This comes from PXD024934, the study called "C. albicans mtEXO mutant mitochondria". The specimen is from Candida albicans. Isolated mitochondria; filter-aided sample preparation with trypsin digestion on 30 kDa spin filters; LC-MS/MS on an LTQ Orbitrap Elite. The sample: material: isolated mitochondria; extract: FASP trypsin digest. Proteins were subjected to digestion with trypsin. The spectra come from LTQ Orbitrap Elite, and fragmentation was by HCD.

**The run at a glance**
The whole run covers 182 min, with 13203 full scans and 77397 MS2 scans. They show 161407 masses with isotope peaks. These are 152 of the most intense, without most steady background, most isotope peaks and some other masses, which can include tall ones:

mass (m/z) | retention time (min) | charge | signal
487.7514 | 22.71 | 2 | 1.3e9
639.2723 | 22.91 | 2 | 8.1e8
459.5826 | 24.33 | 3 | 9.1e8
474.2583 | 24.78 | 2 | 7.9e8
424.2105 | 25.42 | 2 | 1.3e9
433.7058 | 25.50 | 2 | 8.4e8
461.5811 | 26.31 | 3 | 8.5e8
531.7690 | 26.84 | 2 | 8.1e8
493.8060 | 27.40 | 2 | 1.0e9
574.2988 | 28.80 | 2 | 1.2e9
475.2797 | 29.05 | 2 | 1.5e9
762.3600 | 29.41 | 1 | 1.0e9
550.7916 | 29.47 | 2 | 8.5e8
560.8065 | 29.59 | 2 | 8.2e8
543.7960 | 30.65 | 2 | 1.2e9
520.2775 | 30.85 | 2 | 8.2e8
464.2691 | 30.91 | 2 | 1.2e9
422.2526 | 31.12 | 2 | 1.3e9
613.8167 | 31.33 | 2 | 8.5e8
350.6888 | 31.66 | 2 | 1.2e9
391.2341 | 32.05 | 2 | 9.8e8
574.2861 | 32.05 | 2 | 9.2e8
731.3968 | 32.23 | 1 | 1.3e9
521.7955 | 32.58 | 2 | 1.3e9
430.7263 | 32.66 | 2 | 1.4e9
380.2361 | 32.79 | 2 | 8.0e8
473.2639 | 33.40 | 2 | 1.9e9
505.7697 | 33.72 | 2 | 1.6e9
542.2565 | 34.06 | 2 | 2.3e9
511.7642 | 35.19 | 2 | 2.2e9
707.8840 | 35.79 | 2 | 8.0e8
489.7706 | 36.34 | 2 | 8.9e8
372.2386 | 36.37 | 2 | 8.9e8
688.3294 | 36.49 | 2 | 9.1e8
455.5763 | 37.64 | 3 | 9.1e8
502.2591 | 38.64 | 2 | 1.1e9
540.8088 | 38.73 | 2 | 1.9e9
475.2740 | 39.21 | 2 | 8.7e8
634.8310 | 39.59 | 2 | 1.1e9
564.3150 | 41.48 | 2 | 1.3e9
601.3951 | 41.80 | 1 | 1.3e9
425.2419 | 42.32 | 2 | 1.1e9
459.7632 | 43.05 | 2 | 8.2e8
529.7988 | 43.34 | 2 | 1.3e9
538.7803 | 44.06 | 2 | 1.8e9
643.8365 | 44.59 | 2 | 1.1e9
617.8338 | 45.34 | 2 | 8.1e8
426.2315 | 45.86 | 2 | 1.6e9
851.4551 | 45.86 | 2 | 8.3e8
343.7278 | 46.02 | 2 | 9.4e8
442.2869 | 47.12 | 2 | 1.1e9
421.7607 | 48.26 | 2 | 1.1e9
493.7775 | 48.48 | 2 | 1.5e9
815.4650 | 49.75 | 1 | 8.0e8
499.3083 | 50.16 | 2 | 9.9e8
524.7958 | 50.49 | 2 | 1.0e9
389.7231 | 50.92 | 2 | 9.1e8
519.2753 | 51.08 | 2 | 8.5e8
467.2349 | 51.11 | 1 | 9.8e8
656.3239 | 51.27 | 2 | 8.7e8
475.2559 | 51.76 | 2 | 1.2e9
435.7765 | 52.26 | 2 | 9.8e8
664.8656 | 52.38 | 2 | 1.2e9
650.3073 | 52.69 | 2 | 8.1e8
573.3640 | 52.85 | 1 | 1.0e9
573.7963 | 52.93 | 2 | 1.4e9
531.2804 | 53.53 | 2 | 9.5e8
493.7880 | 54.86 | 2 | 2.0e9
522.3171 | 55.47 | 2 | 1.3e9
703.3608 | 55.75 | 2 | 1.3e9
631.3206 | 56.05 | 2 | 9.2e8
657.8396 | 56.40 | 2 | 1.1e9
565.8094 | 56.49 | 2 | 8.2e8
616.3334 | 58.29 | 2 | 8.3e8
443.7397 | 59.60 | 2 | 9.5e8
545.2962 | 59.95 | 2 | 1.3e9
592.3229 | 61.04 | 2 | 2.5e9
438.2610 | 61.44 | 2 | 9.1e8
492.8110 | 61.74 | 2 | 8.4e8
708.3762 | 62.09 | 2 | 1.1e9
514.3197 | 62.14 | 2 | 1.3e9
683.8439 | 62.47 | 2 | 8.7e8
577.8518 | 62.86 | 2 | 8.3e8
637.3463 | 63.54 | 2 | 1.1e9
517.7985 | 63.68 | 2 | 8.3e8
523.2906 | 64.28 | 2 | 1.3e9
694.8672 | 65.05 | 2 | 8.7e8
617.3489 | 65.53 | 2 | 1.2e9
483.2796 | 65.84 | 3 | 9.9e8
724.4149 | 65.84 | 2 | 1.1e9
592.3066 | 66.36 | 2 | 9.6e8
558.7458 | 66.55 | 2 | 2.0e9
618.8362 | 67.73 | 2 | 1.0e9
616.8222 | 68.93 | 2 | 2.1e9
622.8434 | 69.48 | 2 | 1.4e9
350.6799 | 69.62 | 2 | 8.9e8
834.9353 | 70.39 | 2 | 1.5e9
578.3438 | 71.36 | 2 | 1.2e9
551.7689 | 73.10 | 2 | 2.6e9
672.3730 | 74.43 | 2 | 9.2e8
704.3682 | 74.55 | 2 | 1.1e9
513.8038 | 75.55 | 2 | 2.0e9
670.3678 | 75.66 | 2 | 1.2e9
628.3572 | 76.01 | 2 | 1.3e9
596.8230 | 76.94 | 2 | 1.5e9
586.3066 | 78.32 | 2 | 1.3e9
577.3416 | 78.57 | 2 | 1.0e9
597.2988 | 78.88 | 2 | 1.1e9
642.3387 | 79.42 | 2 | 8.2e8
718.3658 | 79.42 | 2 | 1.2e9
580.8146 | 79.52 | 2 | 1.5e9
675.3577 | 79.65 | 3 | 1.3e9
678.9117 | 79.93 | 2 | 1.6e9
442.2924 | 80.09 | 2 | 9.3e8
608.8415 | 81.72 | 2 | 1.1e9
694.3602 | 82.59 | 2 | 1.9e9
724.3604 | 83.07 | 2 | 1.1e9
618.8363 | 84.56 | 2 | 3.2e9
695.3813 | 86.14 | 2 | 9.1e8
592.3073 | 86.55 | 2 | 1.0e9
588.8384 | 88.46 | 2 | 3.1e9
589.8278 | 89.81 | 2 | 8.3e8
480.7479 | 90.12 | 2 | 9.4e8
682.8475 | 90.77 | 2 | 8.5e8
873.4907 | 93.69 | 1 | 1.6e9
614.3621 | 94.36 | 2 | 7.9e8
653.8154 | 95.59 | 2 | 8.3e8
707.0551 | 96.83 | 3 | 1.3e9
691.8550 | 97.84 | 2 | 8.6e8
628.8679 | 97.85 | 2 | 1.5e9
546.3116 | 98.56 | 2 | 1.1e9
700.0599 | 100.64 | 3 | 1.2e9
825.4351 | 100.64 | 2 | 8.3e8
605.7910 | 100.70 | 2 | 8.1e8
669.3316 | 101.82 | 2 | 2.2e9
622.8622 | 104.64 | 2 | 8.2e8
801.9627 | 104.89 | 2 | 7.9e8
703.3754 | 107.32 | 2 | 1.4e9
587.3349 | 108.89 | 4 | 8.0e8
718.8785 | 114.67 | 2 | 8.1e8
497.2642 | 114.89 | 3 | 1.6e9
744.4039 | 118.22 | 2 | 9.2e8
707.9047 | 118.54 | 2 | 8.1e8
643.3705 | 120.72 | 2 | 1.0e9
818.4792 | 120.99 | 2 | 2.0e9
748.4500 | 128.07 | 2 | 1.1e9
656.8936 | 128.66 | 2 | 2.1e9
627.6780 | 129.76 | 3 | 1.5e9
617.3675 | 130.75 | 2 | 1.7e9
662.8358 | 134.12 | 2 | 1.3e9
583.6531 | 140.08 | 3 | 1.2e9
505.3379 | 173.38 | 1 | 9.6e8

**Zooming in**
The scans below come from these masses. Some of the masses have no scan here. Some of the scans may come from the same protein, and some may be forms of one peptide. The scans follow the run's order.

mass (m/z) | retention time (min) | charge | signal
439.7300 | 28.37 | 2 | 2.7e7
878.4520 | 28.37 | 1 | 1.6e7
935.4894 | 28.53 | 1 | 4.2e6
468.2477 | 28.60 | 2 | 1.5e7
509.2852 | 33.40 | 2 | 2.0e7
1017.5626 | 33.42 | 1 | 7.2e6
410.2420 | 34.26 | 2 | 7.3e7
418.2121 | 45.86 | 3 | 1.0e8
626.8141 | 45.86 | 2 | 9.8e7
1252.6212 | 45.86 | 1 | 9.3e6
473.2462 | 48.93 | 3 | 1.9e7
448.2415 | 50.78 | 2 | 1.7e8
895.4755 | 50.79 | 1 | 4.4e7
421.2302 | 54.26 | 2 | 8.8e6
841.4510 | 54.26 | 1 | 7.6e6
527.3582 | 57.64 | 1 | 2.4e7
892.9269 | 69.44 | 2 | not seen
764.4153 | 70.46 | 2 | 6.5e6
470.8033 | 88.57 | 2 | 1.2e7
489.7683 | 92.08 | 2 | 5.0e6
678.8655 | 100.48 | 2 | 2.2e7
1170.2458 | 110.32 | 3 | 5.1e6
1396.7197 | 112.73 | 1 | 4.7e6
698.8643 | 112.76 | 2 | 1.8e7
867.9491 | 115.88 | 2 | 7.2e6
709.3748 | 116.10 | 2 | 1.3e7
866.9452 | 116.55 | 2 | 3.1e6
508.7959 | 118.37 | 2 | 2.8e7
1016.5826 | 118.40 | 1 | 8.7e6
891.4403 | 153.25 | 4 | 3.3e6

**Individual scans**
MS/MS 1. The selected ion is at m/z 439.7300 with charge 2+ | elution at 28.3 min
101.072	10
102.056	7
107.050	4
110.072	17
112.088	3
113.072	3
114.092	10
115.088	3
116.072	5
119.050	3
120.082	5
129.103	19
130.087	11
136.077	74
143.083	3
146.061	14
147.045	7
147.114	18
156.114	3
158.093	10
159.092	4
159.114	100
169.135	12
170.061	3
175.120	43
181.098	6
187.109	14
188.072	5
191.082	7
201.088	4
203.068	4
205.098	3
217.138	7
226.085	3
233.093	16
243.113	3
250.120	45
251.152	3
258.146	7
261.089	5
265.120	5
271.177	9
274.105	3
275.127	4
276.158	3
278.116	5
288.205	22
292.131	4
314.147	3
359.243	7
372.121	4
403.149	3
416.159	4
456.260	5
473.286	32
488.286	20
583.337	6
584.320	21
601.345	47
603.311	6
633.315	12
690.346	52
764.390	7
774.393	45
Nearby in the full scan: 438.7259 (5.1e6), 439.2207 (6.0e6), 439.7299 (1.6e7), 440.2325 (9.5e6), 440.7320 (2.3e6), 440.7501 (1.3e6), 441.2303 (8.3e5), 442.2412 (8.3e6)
Assigned peaks: 101.07 = immonium Q, 112.09 = immonium R-NH3, 136.08 = immonium Y, 158.09 = y1-NH3, 175.12 = y1, 250.12 = a2, 261.09 = b2-NH3, 271.18 = y2-NH3, 278.12 = b2, 288.21 = y2, 314.15 = QNA internal, 359.24 = y3, 456.26 = y4-NH3, 473.29 = y4, 584.32 = y5-NH3, 601.35 = y5
Call: NYQNALR
Match probability: 0.99
Runners-up: none
From: Peroxin-3 (PEX3, A0A1D8PE25)

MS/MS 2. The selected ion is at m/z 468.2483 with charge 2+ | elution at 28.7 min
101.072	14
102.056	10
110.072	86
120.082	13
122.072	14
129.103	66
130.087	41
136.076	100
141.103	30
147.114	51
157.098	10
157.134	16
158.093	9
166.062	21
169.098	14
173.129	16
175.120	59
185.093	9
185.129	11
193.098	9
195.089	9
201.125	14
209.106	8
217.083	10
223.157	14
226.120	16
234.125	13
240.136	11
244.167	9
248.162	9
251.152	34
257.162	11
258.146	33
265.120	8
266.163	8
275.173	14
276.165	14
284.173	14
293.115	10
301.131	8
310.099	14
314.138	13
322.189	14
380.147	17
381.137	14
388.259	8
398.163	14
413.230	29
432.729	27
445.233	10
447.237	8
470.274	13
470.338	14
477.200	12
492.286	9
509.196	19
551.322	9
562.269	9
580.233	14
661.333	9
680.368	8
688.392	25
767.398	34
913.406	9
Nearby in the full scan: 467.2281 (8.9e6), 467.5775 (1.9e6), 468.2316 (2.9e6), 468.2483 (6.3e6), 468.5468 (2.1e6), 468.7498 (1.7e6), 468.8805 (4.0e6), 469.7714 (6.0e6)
Assigned peaks: 101.07 = immonium Q, 102.06 = immonium E, 129.10 = y1-H2O, 130.09 = y1-NH3, 136.08 = immonium Y, 141.10 = a2, 147.11 = y1, 169.10 = b2, 257.16 = y2-H2O, 258.15 = y2-NH3, 275.17 = y2, 276.17 = y4++, 314.14 = PSE internal, 380.15 = SEY internal, 388.26 = y3, 432.73 = y7++, 477.20 = PSEY internal, 551.32 = y4, 680.37 = y5, 767.40 = y6
Call: APSEYIQK
Match probability: 0.99
Runners-up: none
From: Sulfurtransferase (CAALFM_C209960WA, A0A1D8PIJ8)

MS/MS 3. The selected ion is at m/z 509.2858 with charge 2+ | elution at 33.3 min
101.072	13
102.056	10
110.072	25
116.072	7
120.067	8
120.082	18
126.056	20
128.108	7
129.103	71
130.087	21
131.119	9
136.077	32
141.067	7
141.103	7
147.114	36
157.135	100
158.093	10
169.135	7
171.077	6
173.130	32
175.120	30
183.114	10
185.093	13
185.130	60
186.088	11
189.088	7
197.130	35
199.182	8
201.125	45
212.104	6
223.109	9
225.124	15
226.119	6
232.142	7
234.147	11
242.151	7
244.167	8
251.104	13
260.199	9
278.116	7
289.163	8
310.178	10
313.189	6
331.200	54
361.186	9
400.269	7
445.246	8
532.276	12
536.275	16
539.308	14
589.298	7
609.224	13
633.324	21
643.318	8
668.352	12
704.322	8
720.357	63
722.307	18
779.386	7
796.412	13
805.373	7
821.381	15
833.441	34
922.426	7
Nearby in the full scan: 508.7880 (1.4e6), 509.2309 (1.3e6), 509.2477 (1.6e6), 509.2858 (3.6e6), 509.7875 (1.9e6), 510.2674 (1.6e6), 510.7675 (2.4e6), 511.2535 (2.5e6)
Assigned peaks: 129.10 = y1-H2O, 130.09 = y1-NH3, 147.11 = y1, 157.14 = a2, 185.13 = b2, 234.15 = y2, 313.19 = y3-H2O, 331.20 = y3, 445.25 = y4, 532.28 = y5, 633.32 = y6, 720.36 = y7, 833.44 = y8
Call: ALLSTSNPSK
Match probability: 0.99
Runners-up: none
From: Sulfurtransferase (CAALFM_C209960WA, A0A1D8PIJ8)

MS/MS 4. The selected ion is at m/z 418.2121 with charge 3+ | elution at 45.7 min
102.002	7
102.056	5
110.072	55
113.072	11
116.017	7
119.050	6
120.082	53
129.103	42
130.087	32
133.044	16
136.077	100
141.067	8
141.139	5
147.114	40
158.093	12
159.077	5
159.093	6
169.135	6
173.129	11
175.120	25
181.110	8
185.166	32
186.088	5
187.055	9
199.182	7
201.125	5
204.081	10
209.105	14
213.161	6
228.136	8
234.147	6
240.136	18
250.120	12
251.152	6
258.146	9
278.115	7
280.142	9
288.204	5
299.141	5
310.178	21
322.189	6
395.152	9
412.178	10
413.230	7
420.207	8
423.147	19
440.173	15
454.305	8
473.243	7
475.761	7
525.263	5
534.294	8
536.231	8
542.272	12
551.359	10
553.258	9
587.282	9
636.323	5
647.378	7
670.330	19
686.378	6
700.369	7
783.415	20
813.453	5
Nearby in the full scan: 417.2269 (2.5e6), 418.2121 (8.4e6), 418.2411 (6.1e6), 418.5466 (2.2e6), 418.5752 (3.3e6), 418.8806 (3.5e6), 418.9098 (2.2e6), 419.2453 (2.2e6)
Assigned peaks: 110.07 = immonium H, 129.10 = y1-H2O, 130.09 = y1-NH3, 133.04 = a1, 136.08 = immonium Y, 147.11 = y1, 204.08 = a2, 280.14 = AAH internal, 310.18 = y2, 322.19 = AHL internal, 412.18 = a4, 440.17 = b4, 473.24 = y3, 475.76 = y7++, 525.26 = a5, 553.26 = b5, 587.28 = y4, 700.37 = y5, 813.45 = y6
Call: C(+57.02)AAHLINYYK
Match probability: 0.99
Runners-up: none
From: Uncharacterized protein (CAALFM_C105190CA, A0A1D8PDI1)
Likely co-fragmented peptide: LVGTVLQETHR, 3+, precursor 418.24. Ions: 175.12 = y1, 213.16 = b2, 413.23 = y3, 542.27 = y4, 670.33 = y5, 783.42 = y6

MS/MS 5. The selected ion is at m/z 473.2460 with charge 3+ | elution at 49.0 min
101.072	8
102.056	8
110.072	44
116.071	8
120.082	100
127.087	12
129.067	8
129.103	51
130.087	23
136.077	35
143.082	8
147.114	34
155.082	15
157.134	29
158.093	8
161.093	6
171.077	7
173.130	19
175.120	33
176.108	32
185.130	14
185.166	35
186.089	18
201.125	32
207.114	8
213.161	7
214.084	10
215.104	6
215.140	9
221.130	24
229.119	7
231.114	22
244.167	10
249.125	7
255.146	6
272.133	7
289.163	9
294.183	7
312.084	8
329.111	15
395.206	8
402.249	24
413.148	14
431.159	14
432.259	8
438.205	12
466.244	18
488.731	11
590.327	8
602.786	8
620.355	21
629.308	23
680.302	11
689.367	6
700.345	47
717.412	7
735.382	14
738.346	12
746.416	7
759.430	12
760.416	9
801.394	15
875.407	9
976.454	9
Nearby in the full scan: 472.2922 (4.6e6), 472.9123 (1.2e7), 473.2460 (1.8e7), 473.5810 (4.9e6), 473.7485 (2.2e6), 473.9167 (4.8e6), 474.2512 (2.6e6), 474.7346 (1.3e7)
Assigned peaks: 101.07 = immonium Q, 110.07 = immonium H, 120.08 = immonium F, 129.10 = y1-H2O, 130.09 = y1-NH3, 147.11 = y1, 185.17 = a2, 213.16 = b2, 294.18 = y2, 438.21 = y7++, 466.24 = ITHN internal, 488.73 = y8++, 602.79 = y10++, 738.35 = y6, 875.41 = y7, 976.45 = y8
Call: IVDITHNDQSFK as its M+1 isotope
Match probability: 0.99
Runners-up: none
From: Peroxin-3 (PEX3, A0A1D8PE25)

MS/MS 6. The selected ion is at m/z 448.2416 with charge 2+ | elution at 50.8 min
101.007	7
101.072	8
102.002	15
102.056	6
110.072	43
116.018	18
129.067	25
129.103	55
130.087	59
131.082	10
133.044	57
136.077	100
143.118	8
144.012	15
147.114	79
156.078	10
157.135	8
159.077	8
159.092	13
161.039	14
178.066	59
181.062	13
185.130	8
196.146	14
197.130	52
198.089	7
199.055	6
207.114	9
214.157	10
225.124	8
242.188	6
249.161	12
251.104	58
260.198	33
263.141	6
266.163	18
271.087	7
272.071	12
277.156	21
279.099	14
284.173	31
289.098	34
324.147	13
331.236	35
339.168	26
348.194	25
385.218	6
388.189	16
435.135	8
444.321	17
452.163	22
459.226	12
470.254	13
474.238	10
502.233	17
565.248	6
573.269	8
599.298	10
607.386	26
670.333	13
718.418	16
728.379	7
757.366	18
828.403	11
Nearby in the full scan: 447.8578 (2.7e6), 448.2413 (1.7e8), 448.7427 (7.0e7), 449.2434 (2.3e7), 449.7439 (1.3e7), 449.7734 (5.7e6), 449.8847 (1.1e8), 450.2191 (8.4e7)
Assigned peaks: 101.07 = immonium Q, 129.10 = y1-H2O, 130.09 = y1-NH3, 133.04 = a1, 136.08 = immonium Y, 147.11 = y1, 242.19 = y2-H2O, 260.20 = y2, 271.09 = b2-H2O, 272.07 = b2-NH3, 289.10 = b2, 331.24 = y3, 348.19 = YLA internal, 435.14 = b3-NH3, 444.32 = y4, 452.16 = b3, 565.25 = b4, 607.39 = y5, 718.42 = y6-NH3
Call: C(+57.02)QYLALK
Match probability: 0.99
Runners-up: none
From: Uncharacterized protein (CAALFM_C105190CA, A0A1D8PDI1)

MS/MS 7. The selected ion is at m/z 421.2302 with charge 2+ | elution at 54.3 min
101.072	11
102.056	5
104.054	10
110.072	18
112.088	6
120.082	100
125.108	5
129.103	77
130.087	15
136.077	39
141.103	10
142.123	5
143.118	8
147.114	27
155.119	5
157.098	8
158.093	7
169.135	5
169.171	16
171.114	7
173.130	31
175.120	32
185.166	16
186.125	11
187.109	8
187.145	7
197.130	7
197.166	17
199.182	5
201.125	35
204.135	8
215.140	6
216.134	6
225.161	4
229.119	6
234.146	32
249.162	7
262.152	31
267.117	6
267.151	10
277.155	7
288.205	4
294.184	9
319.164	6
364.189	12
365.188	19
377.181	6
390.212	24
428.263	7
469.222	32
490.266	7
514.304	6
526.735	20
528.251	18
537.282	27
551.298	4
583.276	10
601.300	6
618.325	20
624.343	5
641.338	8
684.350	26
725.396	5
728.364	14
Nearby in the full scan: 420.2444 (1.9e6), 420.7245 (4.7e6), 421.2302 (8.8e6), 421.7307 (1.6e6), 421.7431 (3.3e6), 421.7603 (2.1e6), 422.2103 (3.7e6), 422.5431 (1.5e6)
Assigned peaks: 104.05 = immonium M, 129.10 = y1-H2O, 130.09 = y1-NH3, 136.08 = immonium Y, 147.11 = y1, 173.13 = a2, 201.13 = b2, 216.13 = y2-H2O, 234.15 = y2, 364.19 = SIY internal, 365.19 = y3, 528.25 = y4, 641.34 = y5, 728.36 = y6
Call: LSIYMSK
Match probability: 0.99
Runners-up: none
From: Peroxin-3 (PEX3, A0A1D8PE25)

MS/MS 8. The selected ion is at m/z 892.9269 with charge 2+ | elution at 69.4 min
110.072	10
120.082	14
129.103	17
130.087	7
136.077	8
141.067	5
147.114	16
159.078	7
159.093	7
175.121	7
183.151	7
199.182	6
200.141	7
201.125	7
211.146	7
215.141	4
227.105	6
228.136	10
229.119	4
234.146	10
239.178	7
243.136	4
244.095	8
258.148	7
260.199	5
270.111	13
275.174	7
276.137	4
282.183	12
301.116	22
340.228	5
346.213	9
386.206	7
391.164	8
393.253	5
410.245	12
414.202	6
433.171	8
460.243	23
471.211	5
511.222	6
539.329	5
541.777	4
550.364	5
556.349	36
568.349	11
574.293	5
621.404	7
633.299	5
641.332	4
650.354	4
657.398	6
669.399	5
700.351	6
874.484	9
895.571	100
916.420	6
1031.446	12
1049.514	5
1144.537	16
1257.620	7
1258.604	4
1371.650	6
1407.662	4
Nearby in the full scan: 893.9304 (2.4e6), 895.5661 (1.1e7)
Assigned peaks: 129.10 = y1-H2O, 130.09 = y1-NH3, 147.11 = y1, 159.08 = a2, 234.15 = y2, 301.12 = b3, 386.21 = a4, 414.20 = b4, 460.24 = y4, 511.22 = b5-NH3, 574.29 = y5, 641.33 = b6, 916.42 = y8, 1031.45 = y9, 1144.54 = y10, 1257.62 = y11, 1371.65 = y12
Call: ADNLNLLDNNNNPESK
Match probability: 0.99
Runners-up: none
From: Peroxin-3 (PEX3, A0A1D8PE25)

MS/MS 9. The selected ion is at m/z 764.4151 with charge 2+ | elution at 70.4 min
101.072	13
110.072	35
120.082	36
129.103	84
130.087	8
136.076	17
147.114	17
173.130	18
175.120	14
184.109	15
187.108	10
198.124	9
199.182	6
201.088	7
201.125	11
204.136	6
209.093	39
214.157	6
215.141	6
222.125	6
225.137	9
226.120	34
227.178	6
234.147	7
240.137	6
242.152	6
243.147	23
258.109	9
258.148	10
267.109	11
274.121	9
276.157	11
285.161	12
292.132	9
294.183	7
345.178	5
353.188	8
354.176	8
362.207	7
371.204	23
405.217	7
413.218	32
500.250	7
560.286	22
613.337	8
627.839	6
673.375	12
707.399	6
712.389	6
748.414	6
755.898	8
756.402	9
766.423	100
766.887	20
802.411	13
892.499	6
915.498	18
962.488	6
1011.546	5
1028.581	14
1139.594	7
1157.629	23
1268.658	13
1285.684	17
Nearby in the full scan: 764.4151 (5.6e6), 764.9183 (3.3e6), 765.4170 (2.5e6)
Assigned peaks: 101.07 = immonium Q, 110.07 = immonium H, 120.08 = immonium F, 129.10 = y1-H2O, 130.09 = y1-NH3, 147.11 = y1, 199.18 = IL-CO internal, 225.14 = b2-H2O, 226.12 = b2-NH3, 227.18 = IL internal, 243.15 = b2, 258.11 = QE internal, 258.15 = y2-H2O, 267.11 = HE internal, 276.16 = y2, 354.18 = b3-NH3, 371.20 = b3, 413.22 = y3, 500.25 = b4, 560.29 = y4, 613.34 = b5, 673.38 = y5, 707.40 = y11++, 755.90 = prec-NH3++, 756.40 = prec-NH3++ isotope, 802.41 = y6, 915.50 = y7, 1011.55 = y8-NH3, 1028.58 = y8, 1157.63 = y9, 1268.66 = y10-NH3, 1285.68 = y10
Call: NKQEILEIFHEK
Match probability: 0.99
Runners-up: none
From: Sulfurtransferase (CAALFM_C209960WA, A0A1D8PIJ8)

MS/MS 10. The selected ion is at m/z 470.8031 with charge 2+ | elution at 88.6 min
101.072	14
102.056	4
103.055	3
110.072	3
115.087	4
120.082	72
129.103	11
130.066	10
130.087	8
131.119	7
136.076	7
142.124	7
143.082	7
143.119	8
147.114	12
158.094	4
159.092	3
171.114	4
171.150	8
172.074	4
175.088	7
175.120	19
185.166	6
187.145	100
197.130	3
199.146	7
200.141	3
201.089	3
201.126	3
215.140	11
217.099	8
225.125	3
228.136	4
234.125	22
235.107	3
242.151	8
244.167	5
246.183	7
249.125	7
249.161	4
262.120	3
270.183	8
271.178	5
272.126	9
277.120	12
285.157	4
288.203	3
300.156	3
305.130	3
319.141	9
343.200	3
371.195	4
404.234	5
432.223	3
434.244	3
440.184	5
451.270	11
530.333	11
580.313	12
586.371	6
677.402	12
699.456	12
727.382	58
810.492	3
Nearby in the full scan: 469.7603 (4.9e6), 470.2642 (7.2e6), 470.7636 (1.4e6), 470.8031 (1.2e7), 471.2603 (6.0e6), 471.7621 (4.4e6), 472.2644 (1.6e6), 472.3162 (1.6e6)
Assigned peaks: 101.07 = immonium Q, 158.09 = y1-NH3, 175.12 = y1, 225.13 = b2-NH3, 242.15 = b2, 451.27 = b4-H2O, 586.37 = y5, 699.46 = y6, 810.49 = y7-NH3
Call: LQLNILAR
Match probability: 0.90
Runners-up: none
From: Peroxin-3 (PEX3, A0A1D8PE25)

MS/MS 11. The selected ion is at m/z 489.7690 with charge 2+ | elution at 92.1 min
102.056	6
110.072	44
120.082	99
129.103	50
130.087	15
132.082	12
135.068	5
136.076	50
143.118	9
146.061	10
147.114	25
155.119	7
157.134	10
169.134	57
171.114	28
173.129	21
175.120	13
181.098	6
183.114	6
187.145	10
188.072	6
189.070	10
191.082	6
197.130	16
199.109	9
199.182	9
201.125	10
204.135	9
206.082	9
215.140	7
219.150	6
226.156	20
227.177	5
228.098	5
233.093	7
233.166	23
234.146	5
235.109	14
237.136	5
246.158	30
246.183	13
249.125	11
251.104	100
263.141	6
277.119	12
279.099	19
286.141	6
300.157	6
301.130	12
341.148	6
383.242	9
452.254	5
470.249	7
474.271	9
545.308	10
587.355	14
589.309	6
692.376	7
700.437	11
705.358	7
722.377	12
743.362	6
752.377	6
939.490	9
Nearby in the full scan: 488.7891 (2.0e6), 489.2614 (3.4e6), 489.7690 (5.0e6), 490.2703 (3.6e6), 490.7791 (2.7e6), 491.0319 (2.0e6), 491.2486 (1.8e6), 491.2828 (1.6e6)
Assigned peaks: 136.08 = immonium Y, 175.12 = y1, 246.16 = y2, 251.10 = a2, 279.10 = b2, 300.16 = LDA internal, 474.27 = y4, 587.36 = y5, 700.44 = y6
Call: DYLLLDAR
Match probability: 0.98
Runners-up: none
From: Sulfurtransferase (CAALFM_C209960WA, A0A1D8PIJ8)

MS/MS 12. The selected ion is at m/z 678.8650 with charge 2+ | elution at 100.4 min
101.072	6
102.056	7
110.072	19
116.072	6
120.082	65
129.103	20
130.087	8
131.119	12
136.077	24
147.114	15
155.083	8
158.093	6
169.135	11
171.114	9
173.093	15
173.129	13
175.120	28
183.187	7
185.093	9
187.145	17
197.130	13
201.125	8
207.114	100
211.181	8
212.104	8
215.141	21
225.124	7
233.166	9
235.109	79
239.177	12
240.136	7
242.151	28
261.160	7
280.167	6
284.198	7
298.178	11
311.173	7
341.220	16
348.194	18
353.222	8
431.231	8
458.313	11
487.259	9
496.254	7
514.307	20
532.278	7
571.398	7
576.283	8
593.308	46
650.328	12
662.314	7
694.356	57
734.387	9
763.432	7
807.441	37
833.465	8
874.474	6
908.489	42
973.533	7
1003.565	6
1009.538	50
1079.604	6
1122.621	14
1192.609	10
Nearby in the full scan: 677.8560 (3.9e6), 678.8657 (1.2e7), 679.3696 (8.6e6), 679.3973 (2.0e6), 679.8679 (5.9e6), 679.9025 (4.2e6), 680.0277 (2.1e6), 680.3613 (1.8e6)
Assigned peaks: 120.08 = immonium F, 136.08 = immonium Y, 158.09 = y1-NH3, 175.12 = y1, 185.09 = PS internal, 187.15 = LT-CO internal, 197.13 = LT-H2O internal, 207.11 = a2, 215.14 = LT internal, 233.17 = FL-CO internal, 235.11 = b2, 261.16 = FL internal, 348.19 = b3, 431.23 = b4-H2O, 496.25 = y4, 532.28 = b5-H2O, 576.28 = y5-NH3, 593.31 = y5, 694.36 = y6, 807.44 = y7, 908.49 = y8, 1009.54 = y9, 1122.62 = y10
Call: SFLTTITPSAYR
Match probability: 0.99
Runners-up: none
From: Sulfurtransferase (CAALFM_C209960WA, A0A1D8PIJ8)

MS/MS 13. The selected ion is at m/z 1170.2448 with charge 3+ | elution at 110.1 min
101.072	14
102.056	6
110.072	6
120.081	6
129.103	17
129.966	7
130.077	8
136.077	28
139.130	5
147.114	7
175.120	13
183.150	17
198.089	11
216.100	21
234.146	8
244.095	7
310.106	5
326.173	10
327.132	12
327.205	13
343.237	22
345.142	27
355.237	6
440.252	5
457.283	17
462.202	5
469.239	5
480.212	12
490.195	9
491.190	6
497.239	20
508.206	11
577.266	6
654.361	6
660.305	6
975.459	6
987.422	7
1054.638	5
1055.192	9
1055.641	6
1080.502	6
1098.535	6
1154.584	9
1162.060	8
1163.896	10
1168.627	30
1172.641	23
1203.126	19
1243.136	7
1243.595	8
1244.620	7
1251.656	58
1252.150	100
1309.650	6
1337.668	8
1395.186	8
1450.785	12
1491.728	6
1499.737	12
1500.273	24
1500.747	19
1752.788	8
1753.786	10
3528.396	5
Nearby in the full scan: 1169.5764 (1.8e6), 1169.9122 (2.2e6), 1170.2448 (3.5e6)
Assigned peaks: 101.07 = a1, 102.06 = immonium E, 129.10 = y1-H2O, 136.08 = immonium Y, 147.11 = y1, 198.09 = b2-H2O, 216.10 = b2, 244.10 = EN internal, 326.17 = PID internal, 327.13 = b3-H2O, 327.21 = NLV internal, 343.24 = y3, 345.14 = b3, 440.25 = y4-NH3, 457.28 = y4, 480.21 = a4, 490.20 = b4-H2O, 491.19 = b4-NH3, 508.21 = b4, 987.42 = b9-H2O, 1154.58 = y20++, 1163.90 = prec-NH3+++, 1203.13 = y21++, 1243.14 = y22-NH3++, 1251.66 = y22++, 1252.15 = y22++ isotope, 1337.67 = y24++, 1395.19 = y25++, 1491.73 = y27-NH3++, 1500.27 = y27++
Call: QSEYPIDGN(+0.98)PPPIEEEEQNKGEIENLVNPVK as its M+2 isotope
Match probability: 0.90
Runners-up: none
From: Sulfurtransferase (CAALFM_C209960WA, A0A1D8PIJ8)

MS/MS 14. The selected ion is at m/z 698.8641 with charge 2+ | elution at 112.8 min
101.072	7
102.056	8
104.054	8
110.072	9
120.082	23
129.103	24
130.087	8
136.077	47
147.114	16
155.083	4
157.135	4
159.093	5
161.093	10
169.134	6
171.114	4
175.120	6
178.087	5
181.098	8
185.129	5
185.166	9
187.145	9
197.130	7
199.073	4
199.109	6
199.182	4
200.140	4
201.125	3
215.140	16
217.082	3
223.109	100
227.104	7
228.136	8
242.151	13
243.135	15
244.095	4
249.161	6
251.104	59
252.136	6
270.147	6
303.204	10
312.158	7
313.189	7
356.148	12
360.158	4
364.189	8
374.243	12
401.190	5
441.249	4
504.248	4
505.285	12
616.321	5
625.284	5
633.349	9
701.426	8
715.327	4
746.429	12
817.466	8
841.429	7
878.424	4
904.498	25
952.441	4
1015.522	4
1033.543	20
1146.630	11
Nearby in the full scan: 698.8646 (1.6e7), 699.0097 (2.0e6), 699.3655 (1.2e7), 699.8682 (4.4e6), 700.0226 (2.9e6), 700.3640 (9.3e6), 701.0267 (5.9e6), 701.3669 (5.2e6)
Assigned peaks: 101.07 = immonium Q, 102.06 = immonium E, 104.05 = immonium M, 129.10 = y1-H2O, 130.09 = y1-NH3, 136.08 = immonium Y, 147.11 = y1, 157.14 = AI-CO internal, 185.13 = AI internal, 199.07 = ES-H2O internal, 215.14 = LE-CO internal, 217.08 = ES internal, 223.11 = a2, 228.14 = AGV internal, 242.15 = IQ internal, 243.14 = LE internal, 251.10 = b2, 303.20 = y3, 313.19 = AIQ internal, 364.19 = b3, 374.24 = y4, 505.29 = y5, 616.32 = y6-NH3, 633.35 = y6, 746.43 = y7, 817.47 = y8, 904.50 = y9, 1015.52 = y10-H2O, 1033.54 = y10, 1146.63 = y11
Call: SYLESAIQMAGVK
Match probability: 0.99
Runners-up: none
From: Peroxin-3 (PEX3, A0A1D8PE25)

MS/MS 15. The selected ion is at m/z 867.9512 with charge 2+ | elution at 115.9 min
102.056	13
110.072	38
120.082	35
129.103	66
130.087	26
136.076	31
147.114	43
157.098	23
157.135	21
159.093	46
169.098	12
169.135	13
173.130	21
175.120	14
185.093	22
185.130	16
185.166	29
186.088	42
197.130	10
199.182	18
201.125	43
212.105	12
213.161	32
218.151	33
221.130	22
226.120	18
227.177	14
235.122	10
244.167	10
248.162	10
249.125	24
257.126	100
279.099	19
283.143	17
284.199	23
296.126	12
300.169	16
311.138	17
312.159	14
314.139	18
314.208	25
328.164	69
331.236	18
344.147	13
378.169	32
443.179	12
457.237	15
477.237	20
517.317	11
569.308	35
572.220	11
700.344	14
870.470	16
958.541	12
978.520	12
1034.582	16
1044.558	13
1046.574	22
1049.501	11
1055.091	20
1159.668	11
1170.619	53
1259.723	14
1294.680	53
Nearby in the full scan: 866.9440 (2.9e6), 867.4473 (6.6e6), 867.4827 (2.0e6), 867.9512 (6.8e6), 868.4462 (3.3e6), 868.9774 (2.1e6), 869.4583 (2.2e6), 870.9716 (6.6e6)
Assigned peaks: 129.10 = y1-H2O, 130.09 = y1-NH3, 136.08 = immonium Y, 147.11 = y1, 159.09 = immonium W, 185.17 = a2, 213.16 = b2, 244.17 = y2, 284.20 = b3, 569.31 = y5, 700.34 = y6, 870.47 = b8, 1049.50 = y8
Call: VIAIDATWYMPNNPK as its M+2 isotope
Match probability: 0.99
Runners-up: none
From: Sulfurtransferase (CAALFM_C209960WA, A0A1D8PIJ8)

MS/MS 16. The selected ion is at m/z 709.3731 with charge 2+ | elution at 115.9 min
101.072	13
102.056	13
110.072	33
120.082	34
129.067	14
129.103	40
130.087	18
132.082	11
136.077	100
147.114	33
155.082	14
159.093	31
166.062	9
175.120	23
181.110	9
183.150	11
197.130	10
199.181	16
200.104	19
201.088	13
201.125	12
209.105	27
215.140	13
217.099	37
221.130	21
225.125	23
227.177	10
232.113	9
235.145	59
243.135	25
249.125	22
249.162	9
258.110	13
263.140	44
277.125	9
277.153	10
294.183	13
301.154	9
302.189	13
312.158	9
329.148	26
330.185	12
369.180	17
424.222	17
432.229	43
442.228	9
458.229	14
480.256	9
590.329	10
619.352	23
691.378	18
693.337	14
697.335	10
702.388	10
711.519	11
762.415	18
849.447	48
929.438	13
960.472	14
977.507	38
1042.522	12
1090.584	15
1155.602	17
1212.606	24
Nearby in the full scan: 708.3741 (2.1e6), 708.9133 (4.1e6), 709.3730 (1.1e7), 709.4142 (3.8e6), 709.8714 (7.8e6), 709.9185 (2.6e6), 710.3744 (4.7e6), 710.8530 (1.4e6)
Assigned peaks: 129.10 = y1-H2O, 130.09 = y1-NH3, 136.08 = immonium Y, 147.11 = y1, 235.15 = a2, 263.14 = b2, 424.22 = y3, 929.44 = y7, 977.51 = b8-NH3, 1042.52 = y8, 1155.60 = y9
Call: VYLLDNYLNYK
Match probability: 0.99
Runners-up: none
From: Sulfurtransferase (CAALFM_C209960WA, A0A1D8PIJ8)
Likely co-fragmented peptide: AGAELQSATSAAVSR, 2+, precursor 709.87. Ions: 129.07 = b2, 175.12 = y1, 200.10 = b3, 329.15 = b4, 442.23 = b5, 590.33 = y6, 691.38 = y7, 762.42 = y8, 849.45 = y9, 1090.58 = y11

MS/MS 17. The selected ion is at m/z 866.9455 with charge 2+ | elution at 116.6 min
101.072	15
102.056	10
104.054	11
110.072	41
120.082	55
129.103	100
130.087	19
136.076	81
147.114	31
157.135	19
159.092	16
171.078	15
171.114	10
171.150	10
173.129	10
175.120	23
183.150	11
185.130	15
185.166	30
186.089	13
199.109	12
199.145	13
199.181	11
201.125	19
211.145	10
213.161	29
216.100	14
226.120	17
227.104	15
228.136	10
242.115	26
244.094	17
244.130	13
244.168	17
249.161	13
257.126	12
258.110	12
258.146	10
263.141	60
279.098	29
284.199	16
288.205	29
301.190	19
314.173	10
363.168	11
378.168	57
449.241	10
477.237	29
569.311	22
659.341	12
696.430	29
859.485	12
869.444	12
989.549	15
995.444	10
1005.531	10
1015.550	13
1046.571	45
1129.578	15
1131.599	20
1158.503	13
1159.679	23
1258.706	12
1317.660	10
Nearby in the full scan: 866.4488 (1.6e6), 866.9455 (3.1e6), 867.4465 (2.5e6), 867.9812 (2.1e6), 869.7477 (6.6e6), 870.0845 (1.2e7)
Assigned peaks: 104.05 = immonium M, 129.10 = y1-H2O, 130.09 = y1-NH3, 136.08 = immonium Y, 147.11 = y1, 159.09 = immonium W, 185.17 = a2, 213.16 = b2, 244.17 = y2, 284.20 = b3, 569.31 = y5
Call: VIAIDATWYMPNNPK
Match probability: 0.90
Runners-up: none
From: Sulfurtransferase (CAALFM_C209960WA, A0A1D8PIJ8)

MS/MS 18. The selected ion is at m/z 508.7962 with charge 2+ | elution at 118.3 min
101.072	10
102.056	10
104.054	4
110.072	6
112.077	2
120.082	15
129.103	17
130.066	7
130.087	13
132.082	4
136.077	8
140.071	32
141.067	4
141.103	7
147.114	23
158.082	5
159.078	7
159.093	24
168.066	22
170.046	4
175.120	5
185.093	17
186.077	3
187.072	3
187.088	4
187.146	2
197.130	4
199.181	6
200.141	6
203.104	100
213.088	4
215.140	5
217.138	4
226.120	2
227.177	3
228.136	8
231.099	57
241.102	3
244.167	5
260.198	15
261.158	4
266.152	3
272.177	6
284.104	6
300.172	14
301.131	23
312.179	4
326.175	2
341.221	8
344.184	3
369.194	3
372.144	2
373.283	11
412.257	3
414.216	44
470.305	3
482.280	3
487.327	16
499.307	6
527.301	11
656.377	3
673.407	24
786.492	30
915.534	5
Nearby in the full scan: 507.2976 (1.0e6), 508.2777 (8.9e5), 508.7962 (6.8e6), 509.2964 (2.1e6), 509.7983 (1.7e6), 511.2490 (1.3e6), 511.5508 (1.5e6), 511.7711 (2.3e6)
Assigned peaks: 102.06 = immonium E, 129.10 = y1-H2O, 130.09 = y1-NH3, 147.11 = y1, 159.09 = immonium W, 199.18 = LL-CO internal, 200.14 = NL-CO internal, 203.10 = a2, 213.09 = b2-H2O, 227.18 = LL internal, 228.14 = NL internal, 231.10 = b2, 244.17 = y4++, 260.20 = y2, 272.18 = LW-CO internal, 300.17 = LW internal, 301.13 = WN internal, 326.18 = b3-H2O, 341.22 = NLL internal, 344.18 = b3, 373.28 = y3, 414.22 = LWN internal, 470.31 = y4-NH3, 487.33 = y4, 527.30 = LWNL internal, 656.38 = y5-NH3, 673.41 = y5, 786.49 = y6, 915.53 = y7
Call: TELWNLLK
Match probability: 0.99
Runners-up: none
From: Peroxin-3 (PEX3, A0A1D8PE25)

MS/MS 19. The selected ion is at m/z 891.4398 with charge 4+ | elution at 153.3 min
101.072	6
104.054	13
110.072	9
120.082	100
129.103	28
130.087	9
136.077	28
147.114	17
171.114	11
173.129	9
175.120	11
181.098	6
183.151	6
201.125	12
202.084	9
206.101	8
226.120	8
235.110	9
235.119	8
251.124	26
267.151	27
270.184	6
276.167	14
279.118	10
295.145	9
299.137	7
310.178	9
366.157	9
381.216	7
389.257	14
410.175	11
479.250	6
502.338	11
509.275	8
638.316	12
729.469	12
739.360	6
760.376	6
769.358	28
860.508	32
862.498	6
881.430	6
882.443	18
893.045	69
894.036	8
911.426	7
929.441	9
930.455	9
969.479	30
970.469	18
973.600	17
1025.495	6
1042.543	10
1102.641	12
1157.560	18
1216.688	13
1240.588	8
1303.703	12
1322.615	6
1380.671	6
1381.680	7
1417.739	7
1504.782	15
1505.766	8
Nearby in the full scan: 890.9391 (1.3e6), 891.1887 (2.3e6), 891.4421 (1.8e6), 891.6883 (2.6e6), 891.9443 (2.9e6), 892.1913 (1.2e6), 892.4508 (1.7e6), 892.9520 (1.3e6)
Assigned peaks: 101.07 = immonium Q, 104.05 = immonium M, 110.07 = immonium H, 120.08 = immonium F, 129.10 = y1-H2O, 130.09 = y1-NH3, 136.08 = immonium Y, 147.11 = y1, 173.13 = IS-CO internal, 201.13 = IS internal, 235.11 = AY internal, 235.12 = PH internal, 267.15 = a2, 295.15 = b2, 310.18 = y2, 381.22 = y3, 410.18 = b3, 479.25 = PHML internal, 509.28 = y4, 638.32 = y5, 739.36 = y13-NH3++, 769.36 = y6, 882.44 = y7, 911.43 = b7-H2O, 929.44 = b7, 930.46 = y16++, 969.48 = y8, 1025.50 = b8-NH3, 1042.54 = b8, 1157.56 = b9, 1240.59 = b21++, 1381.68 = y12
Call: FFDLDKYIDPTSPYPHMLPSN(+0.98)ISIMEQAYK as its M+1 isotope
Match probability: 0.45
Runners-up: FFDLDKYIDPTSPYPHMLPSNISIMEQAYK as its M+2 isotope, probability 0.45
Either deamidation, or the instrument picked a heavier isotope.
From: Sulfurtransferase (CAALFM_C209960WA, A0A1D8PIJ8)

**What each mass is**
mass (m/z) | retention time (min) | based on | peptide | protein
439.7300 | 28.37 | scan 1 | NYQNALR | PEX3
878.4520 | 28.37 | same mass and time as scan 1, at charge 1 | NYQNALR | PEX3
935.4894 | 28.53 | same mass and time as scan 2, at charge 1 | APSEYIQK | Sulfurtransferase (A0A1D8PIJ8)
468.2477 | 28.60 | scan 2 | APSEYIQK | Sulfurtransferase (A0A1D8PIJ8)
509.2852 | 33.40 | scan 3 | ALLSTSNPSK | Sulfurtransferase (A0A1D8PIJ8)
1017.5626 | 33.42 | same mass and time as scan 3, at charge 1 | ALLSTSNPSK | Sulfurtransferase (A0A1D8PIJ8)
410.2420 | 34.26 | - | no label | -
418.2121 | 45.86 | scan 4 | C(+57.02)AAHLINYYK | Uncharacterized protein (A0A1D8PDI1)
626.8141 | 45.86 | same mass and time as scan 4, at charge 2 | C(+57.02)AAHLINYYK | Uncharacterized protein (A0A1D8PDI1)
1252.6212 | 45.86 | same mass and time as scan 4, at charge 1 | C(+57.02)AAHLINYYK | Uncharacterized protein (A0A1D8PDI1)
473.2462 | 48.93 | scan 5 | IVDITHNDQSFK as its M+1 isotope | PEX3
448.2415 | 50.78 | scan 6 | C(+57.02)QYLALK | Uncharacterized protein (A0A1D8PDI1)
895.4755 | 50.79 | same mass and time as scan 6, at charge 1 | C(+57.02)QYLALK | Uncharacterized protein (A0A1D8PDI1)
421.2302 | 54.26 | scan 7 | LSIYMSK | PEX3
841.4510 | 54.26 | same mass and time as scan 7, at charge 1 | LSIYMSK | PEX3
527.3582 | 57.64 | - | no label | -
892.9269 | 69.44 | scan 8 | ADNLNLLDNNNNPESK | PEX3
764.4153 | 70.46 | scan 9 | NKQEILEIFHEK | Sulfurtransferase (A0A1D8PIJ8)
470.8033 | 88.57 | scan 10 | LQLNILAR | PEX3
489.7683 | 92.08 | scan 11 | DYLLLDAR | Sulfurtransferase (A0A1D8PIJ8)
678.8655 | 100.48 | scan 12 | SFLTTITPSAYR | Sulfurtransferase (A0A1D8PIJ8)
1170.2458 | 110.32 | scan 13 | QSEYPIDGN(+0.98)PPPIEEEEQNKGEIENLVNPVK as its M+2 isotope | Sulfurtransferase (A0A1D8PIJ8)
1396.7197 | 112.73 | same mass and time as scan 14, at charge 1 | SYLESAIQMAGVK | PEX3
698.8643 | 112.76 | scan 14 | SYLESAIQMAGVK | PEX3
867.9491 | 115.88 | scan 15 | VIAIDATWYMPNNPK as its M+2 isotope | Sulfurtransferase (A0A1D8PIJ8)
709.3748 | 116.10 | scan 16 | VYLLDNYLNYK | Sulfurtransferase (A0A1D8PIJ8)
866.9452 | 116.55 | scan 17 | VIAIDATWYMPNNPK | Sulfurtransferase (A0A1D8PIJ8)
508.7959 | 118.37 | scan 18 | TELWNLLK | PEX3
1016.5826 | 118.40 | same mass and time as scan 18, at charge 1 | TELWNLLK | PEX3
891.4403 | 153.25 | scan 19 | FFDLDKYIDPTSPYPHMLPSN(+0.98)ISIMEQAYK as its M+1 isotope (uncertain) | Sulfurtransferase (A0A1D8PIJ8)

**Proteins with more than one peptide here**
- Scans 1, 5, 7, 8, 10, 14 and 18: 7 peptides of Peroxin-3 (PEX3, A0A1D8PE25). These scans cover residues 42-48, 117-139, 142-149, 172-179, 181-193 and 373-384 of its 463 residues.
- Scans 2, 3, 9, 11, 12, 13, 15, 16, 17 and 19: 9 peptides of Sulfurtransferase (CAALFM_C209960WA, A0A1D8PIJ8). These scans cover residues 4-25, 27-41, 57-86, 122-163, 199-206, 248-259 and 326-333 of its 335 residues.
- Scans 4 and 6: 2 peptides of Uncharacterized protein (CAALFM_C105190CA, A0A1D8PDI1). These scans cover residues 31-40 and 59-65 of its 76 residues.